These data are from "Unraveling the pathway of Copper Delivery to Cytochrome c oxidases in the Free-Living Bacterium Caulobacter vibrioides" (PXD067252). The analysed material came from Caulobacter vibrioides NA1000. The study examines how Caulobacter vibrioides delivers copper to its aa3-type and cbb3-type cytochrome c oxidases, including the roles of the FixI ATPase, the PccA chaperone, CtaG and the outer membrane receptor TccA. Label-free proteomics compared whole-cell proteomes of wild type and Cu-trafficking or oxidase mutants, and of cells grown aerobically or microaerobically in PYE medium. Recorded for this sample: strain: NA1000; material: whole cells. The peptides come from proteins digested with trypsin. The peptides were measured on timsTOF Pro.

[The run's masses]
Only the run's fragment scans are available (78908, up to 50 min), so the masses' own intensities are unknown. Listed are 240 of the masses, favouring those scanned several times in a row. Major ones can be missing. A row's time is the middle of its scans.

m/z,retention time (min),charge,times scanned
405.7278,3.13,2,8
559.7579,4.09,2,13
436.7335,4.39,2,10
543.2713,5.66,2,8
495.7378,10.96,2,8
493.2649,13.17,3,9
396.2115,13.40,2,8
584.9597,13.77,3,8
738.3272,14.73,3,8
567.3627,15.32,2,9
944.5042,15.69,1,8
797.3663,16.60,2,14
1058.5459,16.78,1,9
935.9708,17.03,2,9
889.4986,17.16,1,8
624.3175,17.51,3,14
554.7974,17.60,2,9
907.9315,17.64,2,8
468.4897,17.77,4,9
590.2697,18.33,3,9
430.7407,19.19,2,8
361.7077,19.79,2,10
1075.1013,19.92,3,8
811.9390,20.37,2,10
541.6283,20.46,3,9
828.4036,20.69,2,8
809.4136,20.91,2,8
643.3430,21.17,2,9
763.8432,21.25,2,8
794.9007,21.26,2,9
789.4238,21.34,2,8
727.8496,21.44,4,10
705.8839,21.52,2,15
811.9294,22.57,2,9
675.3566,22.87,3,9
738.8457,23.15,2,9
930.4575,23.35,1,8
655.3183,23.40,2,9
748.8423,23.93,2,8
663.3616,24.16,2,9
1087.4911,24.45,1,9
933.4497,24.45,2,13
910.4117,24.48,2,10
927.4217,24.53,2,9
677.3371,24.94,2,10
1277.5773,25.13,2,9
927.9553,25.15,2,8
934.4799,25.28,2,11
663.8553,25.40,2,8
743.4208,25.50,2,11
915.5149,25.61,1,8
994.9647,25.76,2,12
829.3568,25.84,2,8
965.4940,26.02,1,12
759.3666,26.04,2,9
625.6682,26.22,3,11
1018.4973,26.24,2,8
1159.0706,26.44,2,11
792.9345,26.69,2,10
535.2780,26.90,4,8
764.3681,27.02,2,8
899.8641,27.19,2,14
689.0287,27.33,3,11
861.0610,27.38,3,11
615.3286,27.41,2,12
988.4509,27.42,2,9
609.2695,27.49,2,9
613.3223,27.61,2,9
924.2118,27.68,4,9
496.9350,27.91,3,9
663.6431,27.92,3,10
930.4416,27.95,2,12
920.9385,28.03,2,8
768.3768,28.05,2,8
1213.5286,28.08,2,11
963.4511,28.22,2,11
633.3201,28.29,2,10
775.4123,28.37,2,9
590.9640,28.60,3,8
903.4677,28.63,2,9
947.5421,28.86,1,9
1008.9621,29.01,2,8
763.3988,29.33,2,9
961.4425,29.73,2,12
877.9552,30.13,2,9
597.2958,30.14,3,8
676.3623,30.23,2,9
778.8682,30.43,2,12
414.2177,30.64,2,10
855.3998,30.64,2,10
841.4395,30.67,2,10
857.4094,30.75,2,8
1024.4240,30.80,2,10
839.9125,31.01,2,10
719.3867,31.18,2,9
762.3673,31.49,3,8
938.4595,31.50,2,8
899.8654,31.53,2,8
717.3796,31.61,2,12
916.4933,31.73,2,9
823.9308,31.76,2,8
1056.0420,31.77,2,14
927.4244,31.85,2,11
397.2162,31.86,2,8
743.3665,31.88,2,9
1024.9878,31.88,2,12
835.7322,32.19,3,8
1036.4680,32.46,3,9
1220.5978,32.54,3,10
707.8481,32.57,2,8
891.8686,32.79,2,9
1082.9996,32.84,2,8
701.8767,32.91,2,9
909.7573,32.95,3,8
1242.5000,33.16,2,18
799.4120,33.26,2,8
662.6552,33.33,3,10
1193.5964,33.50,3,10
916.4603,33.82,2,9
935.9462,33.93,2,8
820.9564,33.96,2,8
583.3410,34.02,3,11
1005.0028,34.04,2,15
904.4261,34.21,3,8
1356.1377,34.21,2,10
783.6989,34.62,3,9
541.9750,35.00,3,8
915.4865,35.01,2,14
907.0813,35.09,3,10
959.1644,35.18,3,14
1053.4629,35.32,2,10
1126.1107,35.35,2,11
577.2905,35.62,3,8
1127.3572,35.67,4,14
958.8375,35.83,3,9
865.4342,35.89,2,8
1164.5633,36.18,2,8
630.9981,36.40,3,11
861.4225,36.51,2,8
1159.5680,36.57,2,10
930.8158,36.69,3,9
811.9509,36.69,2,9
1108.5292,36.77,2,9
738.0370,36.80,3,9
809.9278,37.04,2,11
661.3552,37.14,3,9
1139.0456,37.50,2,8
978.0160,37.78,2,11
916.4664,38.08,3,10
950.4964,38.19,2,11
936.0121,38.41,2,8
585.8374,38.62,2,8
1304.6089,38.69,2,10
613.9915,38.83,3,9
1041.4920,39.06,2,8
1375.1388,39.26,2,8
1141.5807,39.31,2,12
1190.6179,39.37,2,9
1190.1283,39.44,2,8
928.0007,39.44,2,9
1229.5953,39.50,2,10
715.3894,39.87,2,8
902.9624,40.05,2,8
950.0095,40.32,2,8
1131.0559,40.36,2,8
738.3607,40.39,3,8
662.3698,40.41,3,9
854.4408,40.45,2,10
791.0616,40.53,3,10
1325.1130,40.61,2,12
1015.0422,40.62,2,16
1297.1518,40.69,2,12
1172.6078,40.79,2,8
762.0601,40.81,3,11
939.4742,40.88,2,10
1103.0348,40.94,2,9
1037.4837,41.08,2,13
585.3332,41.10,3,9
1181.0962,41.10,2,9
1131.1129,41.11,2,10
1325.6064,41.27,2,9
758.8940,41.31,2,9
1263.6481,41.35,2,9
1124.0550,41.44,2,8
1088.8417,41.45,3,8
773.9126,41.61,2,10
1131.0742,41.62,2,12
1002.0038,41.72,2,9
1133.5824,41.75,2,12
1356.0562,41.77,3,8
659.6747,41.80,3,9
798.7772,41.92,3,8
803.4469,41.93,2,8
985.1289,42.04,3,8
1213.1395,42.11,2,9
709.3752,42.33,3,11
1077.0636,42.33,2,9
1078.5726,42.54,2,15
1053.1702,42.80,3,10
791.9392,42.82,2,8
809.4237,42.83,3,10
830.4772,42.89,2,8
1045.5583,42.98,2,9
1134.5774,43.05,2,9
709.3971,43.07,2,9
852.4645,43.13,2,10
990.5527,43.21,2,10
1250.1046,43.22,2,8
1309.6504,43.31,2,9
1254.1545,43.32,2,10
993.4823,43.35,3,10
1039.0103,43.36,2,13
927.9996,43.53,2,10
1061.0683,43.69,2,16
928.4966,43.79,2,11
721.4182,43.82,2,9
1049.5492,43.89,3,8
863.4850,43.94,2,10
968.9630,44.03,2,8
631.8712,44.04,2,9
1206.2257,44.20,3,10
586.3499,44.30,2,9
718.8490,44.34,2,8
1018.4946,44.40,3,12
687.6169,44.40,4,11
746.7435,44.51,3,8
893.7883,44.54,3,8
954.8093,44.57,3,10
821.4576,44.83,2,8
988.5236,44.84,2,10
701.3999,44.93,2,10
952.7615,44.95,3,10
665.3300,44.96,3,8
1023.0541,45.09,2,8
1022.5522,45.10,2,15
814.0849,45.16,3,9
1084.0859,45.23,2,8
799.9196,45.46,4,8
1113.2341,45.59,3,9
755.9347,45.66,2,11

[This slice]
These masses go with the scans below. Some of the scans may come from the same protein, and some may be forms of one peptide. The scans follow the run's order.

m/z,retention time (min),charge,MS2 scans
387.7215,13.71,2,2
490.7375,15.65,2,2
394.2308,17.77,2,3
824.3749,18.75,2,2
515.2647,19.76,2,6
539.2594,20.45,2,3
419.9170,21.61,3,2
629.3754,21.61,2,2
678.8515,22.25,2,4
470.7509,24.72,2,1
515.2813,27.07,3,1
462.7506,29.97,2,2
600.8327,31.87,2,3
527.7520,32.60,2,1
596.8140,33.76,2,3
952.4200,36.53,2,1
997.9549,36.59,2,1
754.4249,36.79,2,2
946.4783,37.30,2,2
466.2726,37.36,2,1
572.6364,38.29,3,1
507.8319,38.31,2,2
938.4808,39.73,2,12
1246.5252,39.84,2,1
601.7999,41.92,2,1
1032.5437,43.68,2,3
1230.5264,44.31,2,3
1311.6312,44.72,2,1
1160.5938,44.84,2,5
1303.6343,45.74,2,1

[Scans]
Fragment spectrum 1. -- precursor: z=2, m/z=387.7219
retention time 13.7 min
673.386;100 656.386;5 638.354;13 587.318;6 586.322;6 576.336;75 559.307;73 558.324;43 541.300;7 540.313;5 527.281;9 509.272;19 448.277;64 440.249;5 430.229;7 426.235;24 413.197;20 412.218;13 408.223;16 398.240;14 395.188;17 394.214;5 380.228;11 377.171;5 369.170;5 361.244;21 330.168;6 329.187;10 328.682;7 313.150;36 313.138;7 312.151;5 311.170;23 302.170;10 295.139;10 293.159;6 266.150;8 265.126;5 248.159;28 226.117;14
Assignment: TPQSLTK
Assignment confidence: high
Next best: n/a
Source protein: Pyruvate, phosphate dikinase (CCNA_01538, A0A0H3C7L8)
Fragment matches:
int PQ	226.117
y2+	248.159
int PQS-H2O	295.139
int SLT	302.170
int PQS	313.150
y6-NH3++	328.682
y3+	361.244
int PQSL	426.235
int QSLT	430.229
y4+	448.277
b5-H2O+	509.272
b5+	527.281
y5-H2O+	558.324
y5-NH3+	559.307
y5+	576.336
y6+	673.386

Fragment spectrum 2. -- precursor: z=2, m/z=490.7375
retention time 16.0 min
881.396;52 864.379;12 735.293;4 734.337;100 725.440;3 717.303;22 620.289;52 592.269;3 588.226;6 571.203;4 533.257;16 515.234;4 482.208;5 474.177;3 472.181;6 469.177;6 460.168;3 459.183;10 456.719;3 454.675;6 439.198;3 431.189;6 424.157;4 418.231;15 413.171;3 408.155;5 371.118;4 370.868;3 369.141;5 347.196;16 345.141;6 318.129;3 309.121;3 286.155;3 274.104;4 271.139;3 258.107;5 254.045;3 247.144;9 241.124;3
Assignment: VFNSDAAEK
Assignment confidence: high
Next best: n/a
Source protein: Pyruvate, phosphate dikinase (CCNA_01538, A0A0H3C7L8)
Fragment matches:
b2+	247.144
int DAA	258.107
int SDA	274.104
int SDAA	345.141
y3+	347.196
y4+	418.231
b4-NH3+	431.189
y5+	533.257
y6+	620.289
y7-NH3+	717.303
y7+	734.337
y8-NH3+	864.379
y8+	881.396

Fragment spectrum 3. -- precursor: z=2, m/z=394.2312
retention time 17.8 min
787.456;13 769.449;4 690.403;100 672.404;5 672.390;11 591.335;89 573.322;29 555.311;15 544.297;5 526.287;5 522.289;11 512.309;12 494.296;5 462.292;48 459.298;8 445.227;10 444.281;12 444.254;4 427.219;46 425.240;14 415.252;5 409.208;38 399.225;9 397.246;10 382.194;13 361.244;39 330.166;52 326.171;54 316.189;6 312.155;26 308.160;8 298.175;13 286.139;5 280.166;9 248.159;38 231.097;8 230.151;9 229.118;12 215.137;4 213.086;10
Assignment: PVETLTK
Assignment confidence: high
Next best: n/a
Source protein: Pyruvate, phosphate dikinase (CCNA_01538, A0A0H3C7L8)
Fragment matches:
int ET-H2O	213.086
int VE	229.118
y2-H2O+	230.151
int ET	231.097
y2+	248.159
a3+	298.175
b3-H2O+	308.160
int VET-H2O	312.155
int TLT	316.189
b3+	326.171
int VET	330.166
y3+	361.244
a4+	399.225
b4-H2O+	409.208
b4+	427.219
y4-H2O+	444.281
int ETLT	445.227
y4+	462.292
b5-H2O+	522.289
y5-H2O+	573.322
y5+	591.335
y6-H2O+	672.390
y6+	690.403
prec+	787.456

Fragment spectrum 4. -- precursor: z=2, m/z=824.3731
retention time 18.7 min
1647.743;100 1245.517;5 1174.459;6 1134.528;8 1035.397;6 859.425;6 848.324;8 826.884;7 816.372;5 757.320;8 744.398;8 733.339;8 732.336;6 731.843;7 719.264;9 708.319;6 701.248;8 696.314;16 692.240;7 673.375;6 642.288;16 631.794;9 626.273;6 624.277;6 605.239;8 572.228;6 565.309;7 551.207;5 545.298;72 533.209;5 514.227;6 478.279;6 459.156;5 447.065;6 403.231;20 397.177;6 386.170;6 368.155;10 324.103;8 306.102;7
Assignment: GQAEQQM(ox)DAQAADLR
Assignment confidence: high
Next best: n/a
Source protein: DUF2125 domain-containing protein (CCNA_02304, A0A0H3CBR5)
Fragment matches:
b4-H2O+	368.155
b4+	386.170
y3+	403.231
b5+	514.227
y5+	545.298
b6-H2O+	624.277
y11++	631.794
b6+	642.288
y6+	673.375
y12++	696.314
y13++	731.843
y7+	744.398
y8+	859.425
y10+	1134.528
b11+	1174.459
b12+	1245.517
prec+	1647.743

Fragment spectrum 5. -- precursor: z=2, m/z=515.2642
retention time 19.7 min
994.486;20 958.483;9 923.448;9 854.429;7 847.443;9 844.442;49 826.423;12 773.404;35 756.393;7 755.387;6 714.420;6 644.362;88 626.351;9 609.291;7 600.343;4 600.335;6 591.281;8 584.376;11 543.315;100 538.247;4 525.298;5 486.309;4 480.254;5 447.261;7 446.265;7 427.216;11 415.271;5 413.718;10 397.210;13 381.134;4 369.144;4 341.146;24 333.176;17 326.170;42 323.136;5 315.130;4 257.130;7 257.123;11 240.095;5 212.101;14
Assignment: ANAETPLDAK
Assignment confidence: high
Next best: n/a
Source protein: Pyruvate, phosphate dikinase (CCNA_01538, A0A0H3C7L8)
Fragment matches:
b3-NH3+	240.095
b3+	257.123
int NAE	315.130
int PLD	326.170
y3+	333.176
b4-NH3+	369.144
int PLDA	397.210
y8-H2O++	413.718
int TPLD	427.216
y4+	446.265
y5-H2O+	525.298
y5+	543.315
y6-H2O+	626.351
y6+	644.362
y7-H2O+	755.387
y7+	773.404
y8+	844.442
y9+	958.483

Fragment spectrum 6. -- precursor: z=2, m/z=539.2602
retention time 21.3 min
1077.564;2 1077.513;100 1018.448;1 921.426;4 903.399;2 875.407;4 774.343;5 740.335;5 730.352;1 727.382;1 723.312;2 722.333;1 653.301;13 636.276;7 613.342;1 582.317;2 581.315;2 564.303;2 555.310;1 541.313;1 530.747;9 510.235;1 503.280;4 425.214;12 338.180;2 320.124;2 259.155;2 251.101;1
Assignment: RFAYDSYR
Assignment confidence: high
Next best: n/a
Source protein: Pyruvate, phosphate dikinase (CCNA_01538, A0A0H3C7L8)
Fragment matches:
y2+	338.180
y3+	425.214
prec-NH3++	530.747
b5-NH3+	636.276
b5+	653.301
b6-H2O+	722.333
b6-NH3+	723.312
b6+	740.335
y6+	774.343
a7+	875.407
b7+	903.399
y7+	921.426
prec+	1077.513

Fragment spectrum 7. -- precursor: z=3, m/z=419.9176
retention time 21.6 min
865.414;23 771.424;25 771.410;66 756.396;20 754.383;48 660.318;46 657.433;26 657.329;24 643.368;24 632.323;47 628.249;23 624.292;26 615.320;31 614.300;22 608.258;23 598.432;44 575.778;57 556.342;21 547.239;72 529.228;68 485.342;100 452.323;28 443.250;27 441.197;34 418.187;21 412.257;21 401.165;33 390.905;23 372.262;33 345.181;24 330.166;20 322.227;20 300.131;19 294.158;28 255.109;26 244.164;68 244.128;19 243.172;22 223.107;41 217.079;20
Assignment: SDKSELLLKPK
Assignment confidence: high
Next best: n/a
Source protein: ATP12 family chaperone protein (CCNA_02056, A0A0H3C829)
Fragment matches:
y4++	243.172
y2+	244.164
int SEL	330.166
y3+	372.262
y10+++	390.905
b4-NH3+	401.165
b4+	418.187
int SELL	443.250
int LLKP	452.323
y4+	485.342
b5-H2O+	529.228
b5+	547.239
y5+	598.432
a6+	632.323
b6+	660.318

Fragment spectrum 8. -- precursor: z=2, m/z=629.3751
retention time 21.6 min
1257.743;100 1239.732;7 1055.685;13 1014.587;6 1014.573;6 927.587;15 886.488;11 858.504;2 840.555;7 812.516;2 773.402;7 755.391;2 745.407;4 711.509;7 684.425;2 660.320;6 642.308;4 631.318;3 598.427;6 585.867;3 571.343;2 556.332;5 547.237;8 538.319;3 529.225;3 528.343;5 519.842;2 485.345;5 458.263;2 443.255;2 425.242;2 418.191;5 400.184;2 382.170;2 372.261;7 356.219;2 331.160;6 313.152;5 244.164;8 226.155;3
The same neutral mass as scan 7, in a different charge state and at about the same time. Shared peaks include that scan's b4+, b5+, b6+, y2+, y3+, y4+ and y5+.
Assignment: SDKSELLLKPK
Assignment confidence: high
Next best: n/a
Source protein: ATP12 family chaperone protein (CCNA_02056, A0A0H3C829)
Fragment matches:
y2-H2O+	226.155
y2+	244.164
b3-H2O+	313.152
b3+	331.160
int ELL	356.219
y3+	372.261
b4-H2O+	400.184
b4+	418.191
int KSEL	458.263
y4+	485.345
y9++	528.343
b5-H2O+	529.225
b5+	547.237
y10++	585.867
y5+	598.427
b6-H2O+	642.308
b6+	660.320
y6+	711.509
a7+	745.407
b7-H2O+	755.391
b7+	773.402
y7+	840.555
b8+	886.488
y8+	927.587
b9+	1014.587
y9+	1055.685
prec+	1257.743

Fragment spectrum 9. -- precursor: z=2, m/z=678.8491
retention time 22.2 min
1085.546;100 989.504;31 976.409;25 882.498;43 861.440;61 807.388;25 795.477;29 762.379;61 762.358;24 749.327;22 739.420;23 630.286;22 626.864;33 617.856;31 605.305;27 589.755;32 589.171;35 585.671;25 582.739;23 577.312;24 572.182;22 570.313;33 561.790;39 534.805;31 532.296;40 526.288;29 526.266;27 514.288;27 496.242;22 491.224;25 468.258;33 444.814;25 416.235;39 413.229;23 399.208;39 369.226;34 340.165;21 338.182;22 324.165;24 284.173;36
Assignment: ASISHVTEYPPR
Assignment confidence: fairly high
Next best: n/a
Source protein: DUF2125 domain-containing protein (CCNA_02304, A0A0H3CBR5)
Fragment matches:
int SHV	324.165
int ISH	338.182
y3+	369.226
a5+	468.258
b5+	496.242
y4+	532.296
b6-H2O+	577.312
y6+	762.379
b8-H2O+	807.388
y7+	861.440
b10+	1085.546

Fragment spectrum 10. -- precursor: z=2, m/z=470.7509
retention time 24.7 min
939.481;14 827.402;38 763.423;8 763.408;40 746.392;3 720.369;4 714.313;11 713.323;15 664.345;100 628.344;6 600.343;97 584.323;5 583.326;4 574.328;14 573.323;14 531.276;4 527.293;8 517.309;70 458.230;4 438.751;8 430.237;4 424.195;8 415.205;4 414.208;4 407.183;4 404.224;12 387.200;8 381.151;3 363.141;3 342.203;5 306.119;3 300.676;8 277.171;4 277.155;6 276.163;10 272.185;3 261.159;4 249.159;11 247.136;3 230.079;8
Assignment: LYM(ox)LQTR
Assignment confidence: high
Next best: n/a
Source protein: Pyruvate, phosphate dikinase (CCNA_01538, A0A0H3C7L8)
Fragment matches:
a2+	249.159
y2+	276.163
b2+	277.155
y3-NH3+	387.200
y3+	404.224
y6++	414.208
b3+	424.195
prec-CH4SO++	438.751
y4+	517.309
y5-CH4SO+	600.343
y5+	664.345
y6-CH4SO+	763.408
y6+	827.402

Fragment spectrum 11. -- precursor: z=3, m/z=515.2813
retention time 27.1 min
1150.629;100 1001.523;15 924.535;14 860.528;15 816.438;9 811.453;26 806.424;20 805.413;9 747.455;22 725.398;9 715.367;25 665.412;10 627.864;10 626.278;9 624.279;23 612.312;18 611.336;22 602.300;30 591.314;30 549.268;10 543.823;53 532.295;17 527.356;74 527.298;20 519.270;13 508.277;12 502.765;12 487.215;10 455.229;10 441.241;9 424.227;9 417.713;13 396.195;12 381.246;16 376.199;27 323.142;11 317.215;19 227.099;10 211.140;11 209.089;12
Assignment: QPPAPEIM(ox)HPLVAK
Assignment confidence: high
Next best: n/a
Source protein: Pyruvate, phosphate dikinase (CCNA_01538, A0A0H3C7L8)
Fragment matches:
b2-NH3+	209.089
y3+	317.215
b4-H2O+	376.199
int PAPEI	508.277
y9++	527.298
y5+	527.356
b10-NH3++	549.268
b6-H2O+	602.300
y11++	611.336
int PEIM(ox)H	624.279
b7-H2O+	715.367
y7-CH4SO+	747.455
y7+	811.453
y8+	924.535
y10+	1150.629

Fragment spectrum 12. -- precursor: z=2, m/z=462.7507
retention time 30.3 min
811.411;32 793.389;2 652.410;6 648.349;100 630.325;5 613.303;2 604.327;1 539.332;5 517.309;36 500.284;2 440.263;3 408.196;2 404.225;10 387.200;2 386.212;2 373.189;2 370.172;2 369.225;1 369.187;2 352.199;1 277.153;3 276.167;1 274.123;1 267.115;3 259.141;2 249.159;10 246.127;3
Relative to scan 10, this peptide measures about 16.00 Da lighter. Recurring here: scan 10's b2+, y2+, y3+ and y4+. Moved by the same mass: that scan's b3+ to 408.196, y5+ to 648.349, y6+ to 811.411.
Assignment: LYMLQTR
Assignment confidence: high
Next best: n/a
Source protein: Pyruvate, phosphate dikinase (CCNA_01538, A0A0H3C7L8)
Fragment matches:
a2+	249.159
b2-H2O+	259.141
y2+	276.167
b2+	277.153
int MLQ	373.189
y3-H2O+	386.212
y3-NH3+	387.200
y3+	404.225
b3+	408.196
y4-NH3+	500.284
y4+	517.309
y5+	648.349
y6+	811.411
Another precursor seems to contribute: C(cam)LIVAPPR (2+, m/z 463.27): b2+ 274.123, y3+ 369.225, y4+ 440.263, y5+ 539.332, y6+ 652.410

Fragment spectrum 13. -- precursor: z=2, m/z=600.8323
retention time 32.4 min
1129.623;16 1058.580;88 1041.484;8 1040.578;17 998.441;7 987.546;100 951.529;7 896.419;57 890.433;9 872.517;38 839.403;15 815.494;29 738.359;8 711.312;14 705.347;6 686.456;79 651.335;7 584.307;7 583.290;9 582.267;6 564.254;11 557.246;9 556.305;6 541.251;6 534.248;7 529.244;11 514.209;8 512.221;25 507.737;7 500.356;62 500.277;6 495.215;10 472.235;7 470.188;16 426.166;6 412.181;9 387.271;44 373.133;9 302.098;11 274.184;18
Assignment: AAAN(deam)GESVILVR
Assignment confidence: high
Next best: n/a
Source protein: Pyruvate, phosphate dikinase (CCNA_01538, A0A0H3C7L8)
Fragment matches:
y2+	274.184
int N(deam)GE	302.098
int AN(deam)GE	373.133
y3+	387.271
y4+	500.356
y11-H2O++	556.305
y6+	686.456
y7+	815.494
y8+	872.517
y9+	987.546
y10-H2O+	1040.578
y10+	1058.580
y11+	1129.623

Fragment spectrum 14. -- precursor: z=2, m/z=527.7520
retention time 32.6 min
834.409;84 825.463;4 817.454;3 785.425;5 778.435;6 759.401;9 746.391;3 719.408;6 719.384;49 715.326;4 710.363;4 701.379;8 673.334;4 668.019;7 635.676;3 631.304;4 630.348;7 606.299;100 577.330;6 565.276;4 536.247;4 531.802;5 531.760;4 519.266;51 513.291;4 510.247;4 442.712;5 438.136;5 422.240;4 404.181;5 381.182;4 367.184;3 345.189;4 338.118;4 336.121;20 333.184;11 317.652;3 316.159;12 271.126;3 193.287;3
Assignment: GYDLSWSAR
Assignment confidence: high
Next best: n/a
Source protein: DUF2125 domain-containing protein (CCNA_02304, A0A0H3CBR5)
Fragment matches:
y3-NH3+	316.159
y3+	333.184
b3+	336.121
y4+	519.266
y5+	606.299
y6-H2O+	701.379
y6+	719.384
y7+	834.409

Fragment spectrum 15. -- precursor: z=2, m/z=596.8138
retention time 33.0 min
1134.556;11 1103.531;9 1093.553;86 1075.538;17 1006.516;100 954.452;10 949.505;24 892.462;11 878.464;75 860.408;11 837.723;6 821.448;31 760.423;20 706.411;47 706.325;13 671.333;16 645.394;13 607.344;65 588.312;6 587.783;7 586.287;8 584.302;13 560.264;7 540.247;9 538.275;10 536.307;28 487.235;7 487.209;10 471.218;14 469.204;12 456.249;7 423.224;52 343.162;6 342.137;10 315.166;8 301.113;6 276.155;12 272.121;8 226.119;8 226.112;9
Assignment: VSGAGDVAIFEK
Assignment confidence: high
Next best: n/a
Source protein: Pyruvate, phosphate dikinase (CCNA_01538, A0A0H3C7L8)
Fragment matches:
b3-H2O+	226.119
y2+	276.155
int GAGD	301.113
b4+	315.166
int AGDV	343.162
y3+	423.224
b6-H2O+	469.204
b6+	487.209
y4+	536.307
y11-H2O++	538.275
b7+	586.287
y5+	607.344
y6+	706.411
y7+	821.448
y8+	878.464
y9+	949.505
y10+	1006.516
y11-H2O+	1075.538
y11+	1093.553

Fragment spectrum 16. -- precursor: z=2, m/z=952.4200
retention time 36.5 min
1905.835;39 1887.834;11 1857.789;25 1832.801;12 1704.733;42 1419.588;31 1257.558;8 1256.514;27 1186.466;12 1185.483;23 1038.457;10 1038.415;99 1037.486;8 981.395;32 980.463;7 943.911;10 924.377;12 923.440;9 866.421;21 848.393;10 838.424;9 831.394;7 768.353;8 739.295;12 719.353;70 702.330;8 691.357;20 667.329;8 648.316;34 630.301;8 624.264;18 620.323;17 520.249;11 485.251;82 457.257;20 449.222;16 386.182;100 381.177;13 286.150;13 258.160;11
Assignment: AQWVYAFGGGGADGDASM(ox)K
Assignment confidence: high
Next best: n/a
Source protein: Pyruvate, phosphate dikinase (CCNA_01538, A0A0H3C7L8)
Fragment matches:
y3+	381.177
b3+	386.182
int WVY	449.222
a4+	457.257
b4+	485.251
a5+	620.323
y6+	624.264
b5-H2O+	630.301
b5+	648.316
a6+	691.357
b6-NH3+	702.330
b6+	719.353
y7+	739.295
a7+	838.424
b7+	866.421
b8+	923.440
y10+	924.377
prec-NH3++	943.911
b9+	980.463
y11+	981.395
b10+	1037.486
y12+	1038.415
y13+	1185.483
y14+	1256.514
y15+	1419.588
y17+	1704.733
y18+	1832.801

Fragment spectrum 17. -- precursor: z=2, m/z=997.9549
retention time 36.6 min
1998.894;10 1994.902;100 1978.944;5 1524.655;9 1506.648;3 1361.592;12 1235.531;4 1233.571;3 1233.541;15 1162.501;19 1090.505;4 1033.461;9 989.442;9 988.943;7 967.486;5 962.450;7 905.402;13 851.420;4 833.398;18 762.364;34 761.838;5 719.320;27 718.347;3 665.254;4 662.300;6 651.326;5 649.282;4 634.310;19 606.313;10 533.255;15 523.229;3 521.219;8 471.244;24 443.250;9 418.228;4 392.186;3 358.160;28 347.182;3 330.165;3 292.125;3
Assignment: LDEIYQAEQWGEDAEAK
Assignment confidence: high
Next best: n/a
Source protein: ATP12 family chaperone protein (CCNA_02056, A0A0H3C829)
Fragment matches:
a3+	330.165
b3+	358.160
y4+	418.228
a4+	443.250
b4+	471.244
y5+	533.255
a5+	606.313
b5+	634.310
y6+	662.300
y7+	719.320
b6+	762.364
b7+	833.398
y8+	905.402
b8+	962.450
prec-H2O++	988.943
prec-NH3++	989.442
y9+	1033.461
b9+	1090.505
y10+	1162.501
y11+	1233.541
y12+	1361.592
y13-H2O+	1506.648
y13+	1524.655
prec+	1994.902

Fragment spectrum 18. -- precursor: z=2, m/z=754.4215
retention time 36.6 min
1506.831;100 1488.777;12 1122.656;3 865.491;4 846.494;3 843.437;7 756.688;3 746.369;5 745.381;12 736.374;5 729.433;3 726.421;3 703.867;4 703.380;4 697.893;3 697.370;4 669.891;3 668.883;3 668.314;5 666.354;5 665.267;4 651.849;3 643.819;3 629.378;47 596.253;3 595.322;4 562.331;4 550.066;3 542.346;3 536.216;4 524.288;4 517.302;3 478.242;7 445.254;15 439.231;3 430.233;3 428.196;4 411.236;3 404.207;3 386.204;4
Assignment: NGLTGVTHVLAAAAGR
Assignment confidence: fairly high
Next best: n/a
Source protein: histidine kinase (CCNA_02409, A0A0H3C903)
Fragment matches:
b4+	386.204
y5+	445.254
b6-H2O+	524.288
y7+	629.378
y14++	668.883
y9+	865.491
y12+	1122.656

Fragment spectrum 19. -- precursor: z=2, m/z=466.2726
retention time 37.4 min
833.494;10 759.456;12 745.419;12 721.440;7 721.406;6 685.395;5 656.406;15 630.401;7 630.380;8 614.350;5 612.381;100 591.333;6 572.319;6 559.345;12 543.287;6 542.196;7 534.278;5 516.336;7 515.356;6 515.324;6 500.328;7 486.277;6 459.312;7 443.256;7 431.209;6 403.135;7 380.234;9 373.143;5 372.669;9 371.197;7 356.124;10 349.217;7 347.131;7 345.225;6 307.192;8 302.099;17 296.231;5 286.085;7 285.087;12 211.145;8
Assignment: TAFPGLLGR
Assignment confidence: high
Next best: n/a
Source protein: DUF2125 domain-containing protein (CCNA_02304, A0A0H3CBR5)
Fragment matches:
y3+	345.225
y7++	380.234
y5+	515.324
y6+	612.381
y7+	759.456

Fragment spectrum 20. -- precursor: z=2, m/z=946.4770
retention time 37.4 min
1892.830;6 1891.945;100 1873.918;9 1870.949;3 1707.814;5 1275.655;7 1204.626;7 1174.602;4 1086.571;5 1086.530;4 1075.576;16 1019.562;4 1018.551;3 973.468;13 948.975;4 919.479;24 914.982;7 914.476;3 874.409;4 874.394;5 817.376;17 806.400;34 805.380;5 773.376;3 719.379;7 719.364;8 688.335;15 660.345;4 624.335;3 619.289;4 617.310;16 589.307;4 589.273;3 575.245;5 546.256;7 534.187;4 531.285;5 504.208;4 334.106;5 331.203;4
Assignment: IAVDM(ox)AAEGVISTSEAVGR
Assignment confidence: high
Next best: n/a
Source protein: Pyruvate, phosphate dikinase (CCNA_01538, A0A0H3C7L8)
Fragment matches:
y3+	331.203
int DM(ox)A	334.106
y5+	531.285
b5+	546.256
b7-CH4SO+	624.335
b7+	688.335
y7+	719.364
y8+	806.400
b8+	817.376
b9+	874.394
prec-CH4SO++	914.476
prec-CH4SO++ iso1	914.982
y9+	919.479
b10+	973.468
y10+	1018.551
y10+ iso1	1019.562
y11+	1075.576
b11+	1086.530
y12+	1204.626
y13+	1275.655
y17+	1707.814
prec+	1891.945

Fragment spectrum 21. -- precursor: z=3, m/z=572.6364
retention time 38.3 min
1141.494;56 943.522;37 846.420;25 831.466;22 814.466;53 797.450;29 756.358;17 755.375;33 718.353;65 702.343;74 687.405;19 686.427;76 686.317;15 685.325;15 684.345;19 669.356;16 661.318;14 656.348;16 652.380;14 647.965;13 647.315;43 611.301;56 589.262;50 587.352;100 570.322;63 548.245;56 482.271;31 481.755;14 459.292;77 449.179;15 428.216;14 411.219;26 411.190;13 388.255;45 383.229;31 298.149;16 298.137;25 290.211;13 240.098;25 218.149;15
Assignment: QYPAELAEQVQAGLAK
Assignment confidence: high
Next best: n/a
Source protein: Pyruvate, phosphate dikinase (CCNA_01538, A0A0H3C7L8)
Fragment matches:
y2+	218.149
int PAE	298.137
y4+	388.255
int AEQV	428.216
y5+	459.292
y6-NH3+	570.322
y6+	587.352
b5+	589.262
int PAELAE	611.301
b6-H2O+	684.345
b6-NH3+	685.325
y7+	686.427
b6+	702.343
b7-H2O+	755.375
b7-NH3+	756.358
y8-NH3+	797.450
y8+	814.466
y9+	943.522

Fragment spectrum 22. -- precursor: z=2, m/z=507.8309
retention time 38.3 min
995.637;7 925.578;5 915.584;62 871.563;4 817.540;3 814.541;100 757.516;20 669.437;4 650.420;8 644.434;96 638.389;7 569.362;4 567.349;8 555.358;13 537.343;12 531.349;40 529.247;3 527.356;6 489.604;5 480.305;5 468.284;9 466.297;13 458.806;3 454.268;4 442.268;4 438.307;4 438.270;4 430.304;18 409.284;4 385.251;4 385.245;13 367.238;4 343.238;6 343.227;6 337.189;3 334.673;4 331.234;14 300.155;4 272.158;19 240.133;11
Assignment: VTGLLTVAIK
Assignment confidence: high
Next best: n/a
Source protein: DUF2125 domain-containing protein (CCNA_02304, A0A0H3CBR5)
Fragment matches:
b3-H2O+	240.133
y3+	331.234
int TGLL	385.245
y4+	430.304
b5-H2O+	466.297
y5+	531.349
b6-H2O+	567.349
y6+	644.434
y7+	757.516
y8+	814.541
y9+	915.584

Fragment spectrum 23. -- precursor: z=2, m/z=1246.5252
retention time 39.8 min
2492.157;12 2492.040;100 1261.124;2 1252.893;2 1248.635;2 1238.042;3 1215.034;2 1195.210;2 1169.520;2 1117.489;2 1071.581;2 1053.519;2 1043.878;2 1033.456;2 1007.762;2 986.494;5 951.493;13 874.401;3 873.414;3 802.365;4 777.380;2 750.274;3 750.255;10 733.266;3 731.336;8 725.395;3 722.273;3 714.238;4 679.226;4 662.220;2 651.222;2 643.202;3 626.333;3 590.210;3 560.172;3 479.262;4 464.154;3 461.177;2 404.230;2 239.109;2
Assignment: EEM(ox)GDTAPSMEEAM(ox)PEVFGQFK
Assignment confidence: low
Next best: EEM(ox)GDTAPSM(ox)EEAMPEVFGQFK [low]
The fragments leave the site open.
Source protein: Pyruvate, phosphate dikinase (CCNA_01538, A0A0H3C7L8)
Fragment matches, taking the likeliest candidate:
y3-H2O+	404.230
y4+	479.262
b5-H2O+	560.172
y5+	626.333
b6+	679.226
y6+	725.395
b7+	750.255
y8+	951.493
y20++	1117.489
prec+	2492.040

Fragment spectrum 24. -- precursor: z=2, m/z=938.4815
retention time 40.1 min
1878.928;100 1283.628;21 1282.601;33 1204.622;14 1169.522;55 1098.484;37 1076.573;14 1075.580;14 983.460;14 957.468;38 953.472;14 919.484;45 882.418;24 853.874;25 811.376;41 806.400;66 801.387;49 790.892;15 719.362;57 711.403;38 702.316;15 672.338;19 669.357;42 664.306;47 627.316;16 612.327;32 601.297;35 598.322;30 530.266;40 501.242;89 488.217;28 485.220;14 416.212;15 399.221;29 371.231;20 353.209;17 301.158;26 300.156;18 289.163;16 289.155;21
Relative to scan 20, this peptide measures about 15.99 Da lighter. The peaks in common include scan 20's y7+, y8+, y9+, y11+ and y12+. Moved by the same mass: scan 20's b5+ to 530.266, b7+ to 672.338, b8+ to 801.387, b10+ to 957.468.
Assignment: IAVDMAAEGVISTSEAVGR
Assignment confidence: fairly high
Next best: n/a
Source protein: Pyruvate, phosphate dikinase (CCNA_01538, A0A0H3C7L8)
Fragment matches:
int EAV	300.156
a4+	371.231
b4+	399.221
b5+	530.266
b6+	601.297
b7+	672.338
y7+	719.362
b8+	801.387
y8+	806.400
y9+	919.484
b10+	957.468
y11+	1075.580
y12+	1204.622

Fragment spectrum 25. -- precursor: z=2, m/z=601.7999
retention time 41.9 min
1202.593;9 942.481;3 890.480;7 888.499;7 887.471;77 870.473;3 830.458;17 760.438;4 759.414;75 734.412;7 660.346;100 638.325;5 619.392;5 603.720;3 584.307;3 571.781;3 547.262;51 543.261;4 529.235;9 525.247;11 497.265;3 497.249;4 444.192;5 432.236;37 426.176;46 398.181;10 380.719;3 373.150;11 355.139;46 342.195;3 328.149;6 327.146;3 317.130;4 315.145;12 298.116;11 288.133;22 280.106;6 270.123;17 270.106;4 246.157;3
Assignment: EWGAVLDWAR
Assignment confidence: high
Next best: n/a
Source protein: ATP12 family chaperone protein (CCNA_02056, A0A0H3C829)
Fragment matches:
y2+	246.157
a2+	288.133
b2-H2O+	298.116
int WGA	315.145
b3-H2O+	355.139
b3+	373.150
b4-H2O+	426.176
y3+	432.236
b4+	444.192
b5-H2O+	525.247
b5+	543.261
y4+	547.262
b6-H2O+	638.325
y5+	660.346
y6+	759.414
y7+	830.458
y8+	887.471
prec+	1202.593

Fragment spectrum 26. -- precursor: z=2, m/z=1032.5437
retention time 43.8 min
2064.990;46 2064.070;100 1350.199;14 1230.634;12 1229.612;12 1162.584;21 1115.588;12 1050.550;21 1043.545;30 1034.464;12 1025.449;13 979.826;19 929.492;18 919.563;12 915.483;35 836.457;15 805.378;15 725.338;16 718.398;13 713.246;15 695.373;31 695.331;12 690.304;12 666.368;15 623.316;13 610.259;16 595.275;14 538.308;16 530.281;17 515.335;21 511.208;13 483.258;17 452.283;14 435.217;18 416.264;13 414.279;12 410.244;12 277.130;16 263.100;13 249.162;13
Assignment: LYGEFLINAQGEDVVAGIR
Assignment confidence: fairly high
Next best: n/a
Source protein: Pyruvate, phosphate dikinase (CCNA_01538, A0A0H3C7L8)
Fragment matches:
a2+	249.162
y4+	416.264
y5+	515.335
b7+	836.457
y9+	915.483
y10+	1043.545
prec+	2064.070

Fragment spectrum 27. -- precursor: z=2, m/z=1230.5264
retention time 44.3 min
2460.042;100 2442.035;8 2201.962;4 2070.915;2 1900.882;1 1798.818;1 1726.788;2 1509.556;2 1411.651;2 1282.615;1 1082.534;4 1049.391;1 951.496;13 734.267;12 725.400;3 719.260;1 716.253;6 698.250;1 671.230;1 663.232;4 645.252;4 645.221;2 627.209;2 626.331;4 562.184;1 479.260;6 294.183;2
Assignment: EEMGDTAPSMEEAMPEVFGQFK
Assignment confidence: high
Next best: n/a
Source protein: Pyruvate, phosphate dikinase (CCNA_01538, A0A0H3C7L8)
Fragment matches:
y2+	294.183
y4+	479.260
b5+	562.184
y5+	626.331
b6-H2O+	645.221
int PSMEEA	645.252
b6+	663.232
b7-H2O+	716.253
y6+	725.400
b7+	734.267
y8+	951.496
b10+	1049.391
y9+	1082.534
y11+	1282.615
y12+	1411.651
b14+	1509.556
y15+	1726.788
y19+	2070.915
y20+	2201.962
prec+	2460.042

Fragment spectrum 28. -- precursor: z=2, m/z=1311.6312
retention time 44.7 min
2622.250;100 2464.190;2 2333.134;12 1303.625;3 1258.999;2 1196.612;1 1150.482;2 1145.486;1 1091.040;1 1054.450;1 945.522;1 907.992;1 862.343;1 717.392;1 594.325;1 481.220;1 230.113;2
Assignment: ASMPGMM(ox)DTVLNLGLNDETVEGLAK
Assignment confidence: very low
Next best: ASMPGM(ox)MDTVLNLGLNDETVEGLAK [very low]
The fragments leave the site open.
Source protein: Pyruvate, phosphate dikinase (CCNA_01538, A0A0H3C7L8), if the peptide is right
Fragment matches, taking the likeliest candidate:
b11+	1150.482
y22+	2333.134
y23+	2464.190
prec+	2622.250

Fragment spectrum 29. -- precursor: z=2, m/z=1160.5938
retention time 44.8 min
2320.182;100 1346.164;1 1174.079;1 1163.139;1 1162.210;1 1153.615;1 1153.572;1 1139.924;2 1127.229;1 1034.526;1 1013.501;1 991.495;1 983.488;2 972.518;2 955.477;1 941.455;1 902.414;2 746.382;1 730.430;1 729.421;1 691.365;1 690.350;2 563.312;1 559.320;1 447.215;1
Assignment: GIFEKDPFVSLDQDGVGDLIR
Assignment confidence: low
Next best: n/a
Source protein: Pyruvate, phosphate dikinase (CCNA_01538, A0A0H3C7L8), if the peptide is right
Fragment matches:
b4+	447.215
b6+	690.350
y7+	729.421
y9-NH3+	955.477
y9+	972.518
prec+	2320.182

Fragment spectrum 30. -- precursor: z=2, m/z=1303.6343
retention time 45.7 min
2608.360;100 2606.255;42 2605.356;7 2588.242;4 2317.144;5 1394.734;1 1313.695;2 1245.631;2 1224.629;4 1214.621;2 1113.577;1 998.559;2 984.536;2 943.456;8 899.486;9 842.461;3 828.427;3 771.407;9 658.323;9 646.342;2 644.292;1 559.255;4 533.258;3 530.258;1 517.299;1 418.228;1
Assignment: ASMPGMMDTVLNLGLNDETVEGLAK
Assignment confidence: low
Next best: n/a
Source protein: Pyruvate, phosphate dikinase (CCNA_01538, A0A0H3C7L8), if the peptide is right
Fragment matches:
y5+	517.299
y9-H2O+	943.456
y12+	1245.631
y22+	2317.144
prec+	2606.255

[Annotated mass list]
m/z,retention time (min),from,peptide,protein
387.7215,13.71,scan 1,TPQSLTK,"Pyruvate, phosphate dikinase (A0A0H3C7L8)"
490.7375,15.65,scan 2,VFNSDAAEK,"Pyruvate, phosphate dikinase (A0A0H3C7L8)"
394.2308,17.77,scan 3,PVETLTK,"Pyruvate, phosphate dikinase (A0A0H3C7L8)"
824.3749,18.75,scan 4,GQAEQQM(ox)DAQAADLR,DUF2125 domain-containing protein (A0A0H3CBR5)
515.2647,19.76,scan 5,ANAETPLDAK,"Pyruvate, phosphate dikinase (A0A0H3C7L8)"
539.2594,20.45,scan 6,RFAYDSYR,"Pyruvate, phosphate dikinase (A0A0H3C7L8)"
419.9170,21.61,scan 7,SDKSELLLKPK,ATP12 family chaperone protein (A0A0H3C829)
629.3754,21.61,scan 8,SDKSELLLKPK,ATP12 family chaperone protein (A0A0H3C829)
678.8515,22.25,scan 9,ASISHVTEYPPR,DUF2125 domain-containing protein (A0A0H3CBR5)
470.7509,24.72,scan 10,LYM(ox)LQTR,"Pyruvate, phosphate dikinase (A0A0H3C7L8)"
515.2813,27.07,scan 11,QPPAPEIM(ox)HPLVAK,"Pyruvate, phosphate dikinase (A0A0H3C7L8)"
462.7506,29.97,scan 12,LYMLQTR,"Pyruvate, phosphate dikinase (A0A0H3C7L8)"
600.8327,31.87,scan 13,AAAN(deam)GESVILVR,"Pyruvate, phosphate dikinase (A0A0H3C7L8)"
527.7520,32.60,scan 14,GYDLSWSAR,DUF2125 domain-containing protein (A0A0H3CBR5)
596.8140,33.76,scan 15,VSGAGDVAIFEK,"Pyruvate, phosphate dikinase (A0A0H3C7L8)"
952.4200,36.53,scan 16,AQWVYAFGGGGADGDASM(ox)K,"Pyruvate, phosphate dikinase (A0A0H3C7L8)"
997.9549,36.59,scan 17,LDEIYQAEQWGEDAEAK,ATP12 family chaperone protein (A0A0H3C829)
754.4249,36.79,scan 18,NGLTGVTHVLAAAAGR,histidine kinase (A0A0H3C903)
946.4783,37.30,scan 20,IAVDM(ox)AAEGVISTSEAVGR,"Pyruvate, phosphate dikinase (A0A0H3C7L8)"
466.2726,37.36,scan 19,TAFPGLLGR,DUF2125 domain-containing protein (A0A0H3CBR5)
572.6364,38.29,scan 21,QYPAELAEQVQAGLAK,"Pyruvate, phosphate dikinase (A0A0H3C7L8)"
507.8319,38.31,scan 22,VTGLLTVAIK,DUF2125 domain-containing protein (A0A0H3CBR5)
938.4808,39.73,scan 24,IAVDMAAEGVISTSEAVGR,"Pyruvate, phosphate dikinase (A0A0H3C7L8)"
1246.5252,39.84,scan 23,EEM(ox)GDTAPSMEEAM(ox)PEVFGQFK (site uncertain),"Pyruvate, phosphate dikinase (A0A0H3C7L8)"
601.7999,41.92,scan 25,EWGAVLDWAR,ATP12 family chaperone protein (A0A0H3C829)
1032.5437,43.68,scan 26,LYGEFLINAQGEDVVAGIR,"Pyruvate, phosphate dikinase (A0A0H3C7L8)"
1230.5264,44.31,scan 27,EEMGDTAPSMEEAMPEVFGQFK,"Pyruvate, phosphate dikinase (A0A0H3C7L8)"
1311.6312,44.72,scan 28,ASMPGMM(ox)DTVLNLGLNDETVEGLAK (only a guess),"Pyruvate, phosphate dikinase (A0A0H3C7L8), if the peptide is right"
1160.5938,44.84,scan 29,GIFEKDPFVSLDQDGVGDLIR (uncertain),"Pyruvate, phosphate dikinase (A0A0H3C7L8), if the peptide is right"
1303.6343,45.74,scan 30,ASMPGMMDTVLNLGLNDETVEGLAK (uncertain),"Pyruvate, phosphate dikinase (A0A0H3C7L8), if the peptide is right"

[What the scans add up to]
- Scans 1, 2, 3, 5, 6, 10, 11, 12, 13, 15, 16, 20, 21, 23, 24, 26 and 27: 14 peptides of Pyruvate, phosphate dikinase (CCNA_01538, A0A0H3C7L8). These scans cover residues 2-27, 67-82, 138-145, 278-303, 307-328, 353-359, 371-389, 428-448, 488-499, 558-567 and 717-730 of its 896 residues. Scans 28, 29 and 30 may belong here too.
- Scans 4, 9, 14, 19 and 22: 5 peptides of DUF2125 domain-containing protein (CCNA_02304, A0A0H3CBR5). These scans cover residues 44-58, 61-69, 139-150, 201-209 and 278-287 of its 341 residues.
- Scans 7, 8, 17 and 25: 3 peptides of ATP12 family chaperone protein (CCNA_02056, A0A0H3C829). These scans cover residues 2-12, 121-130 and 203-219 of its 241 residues.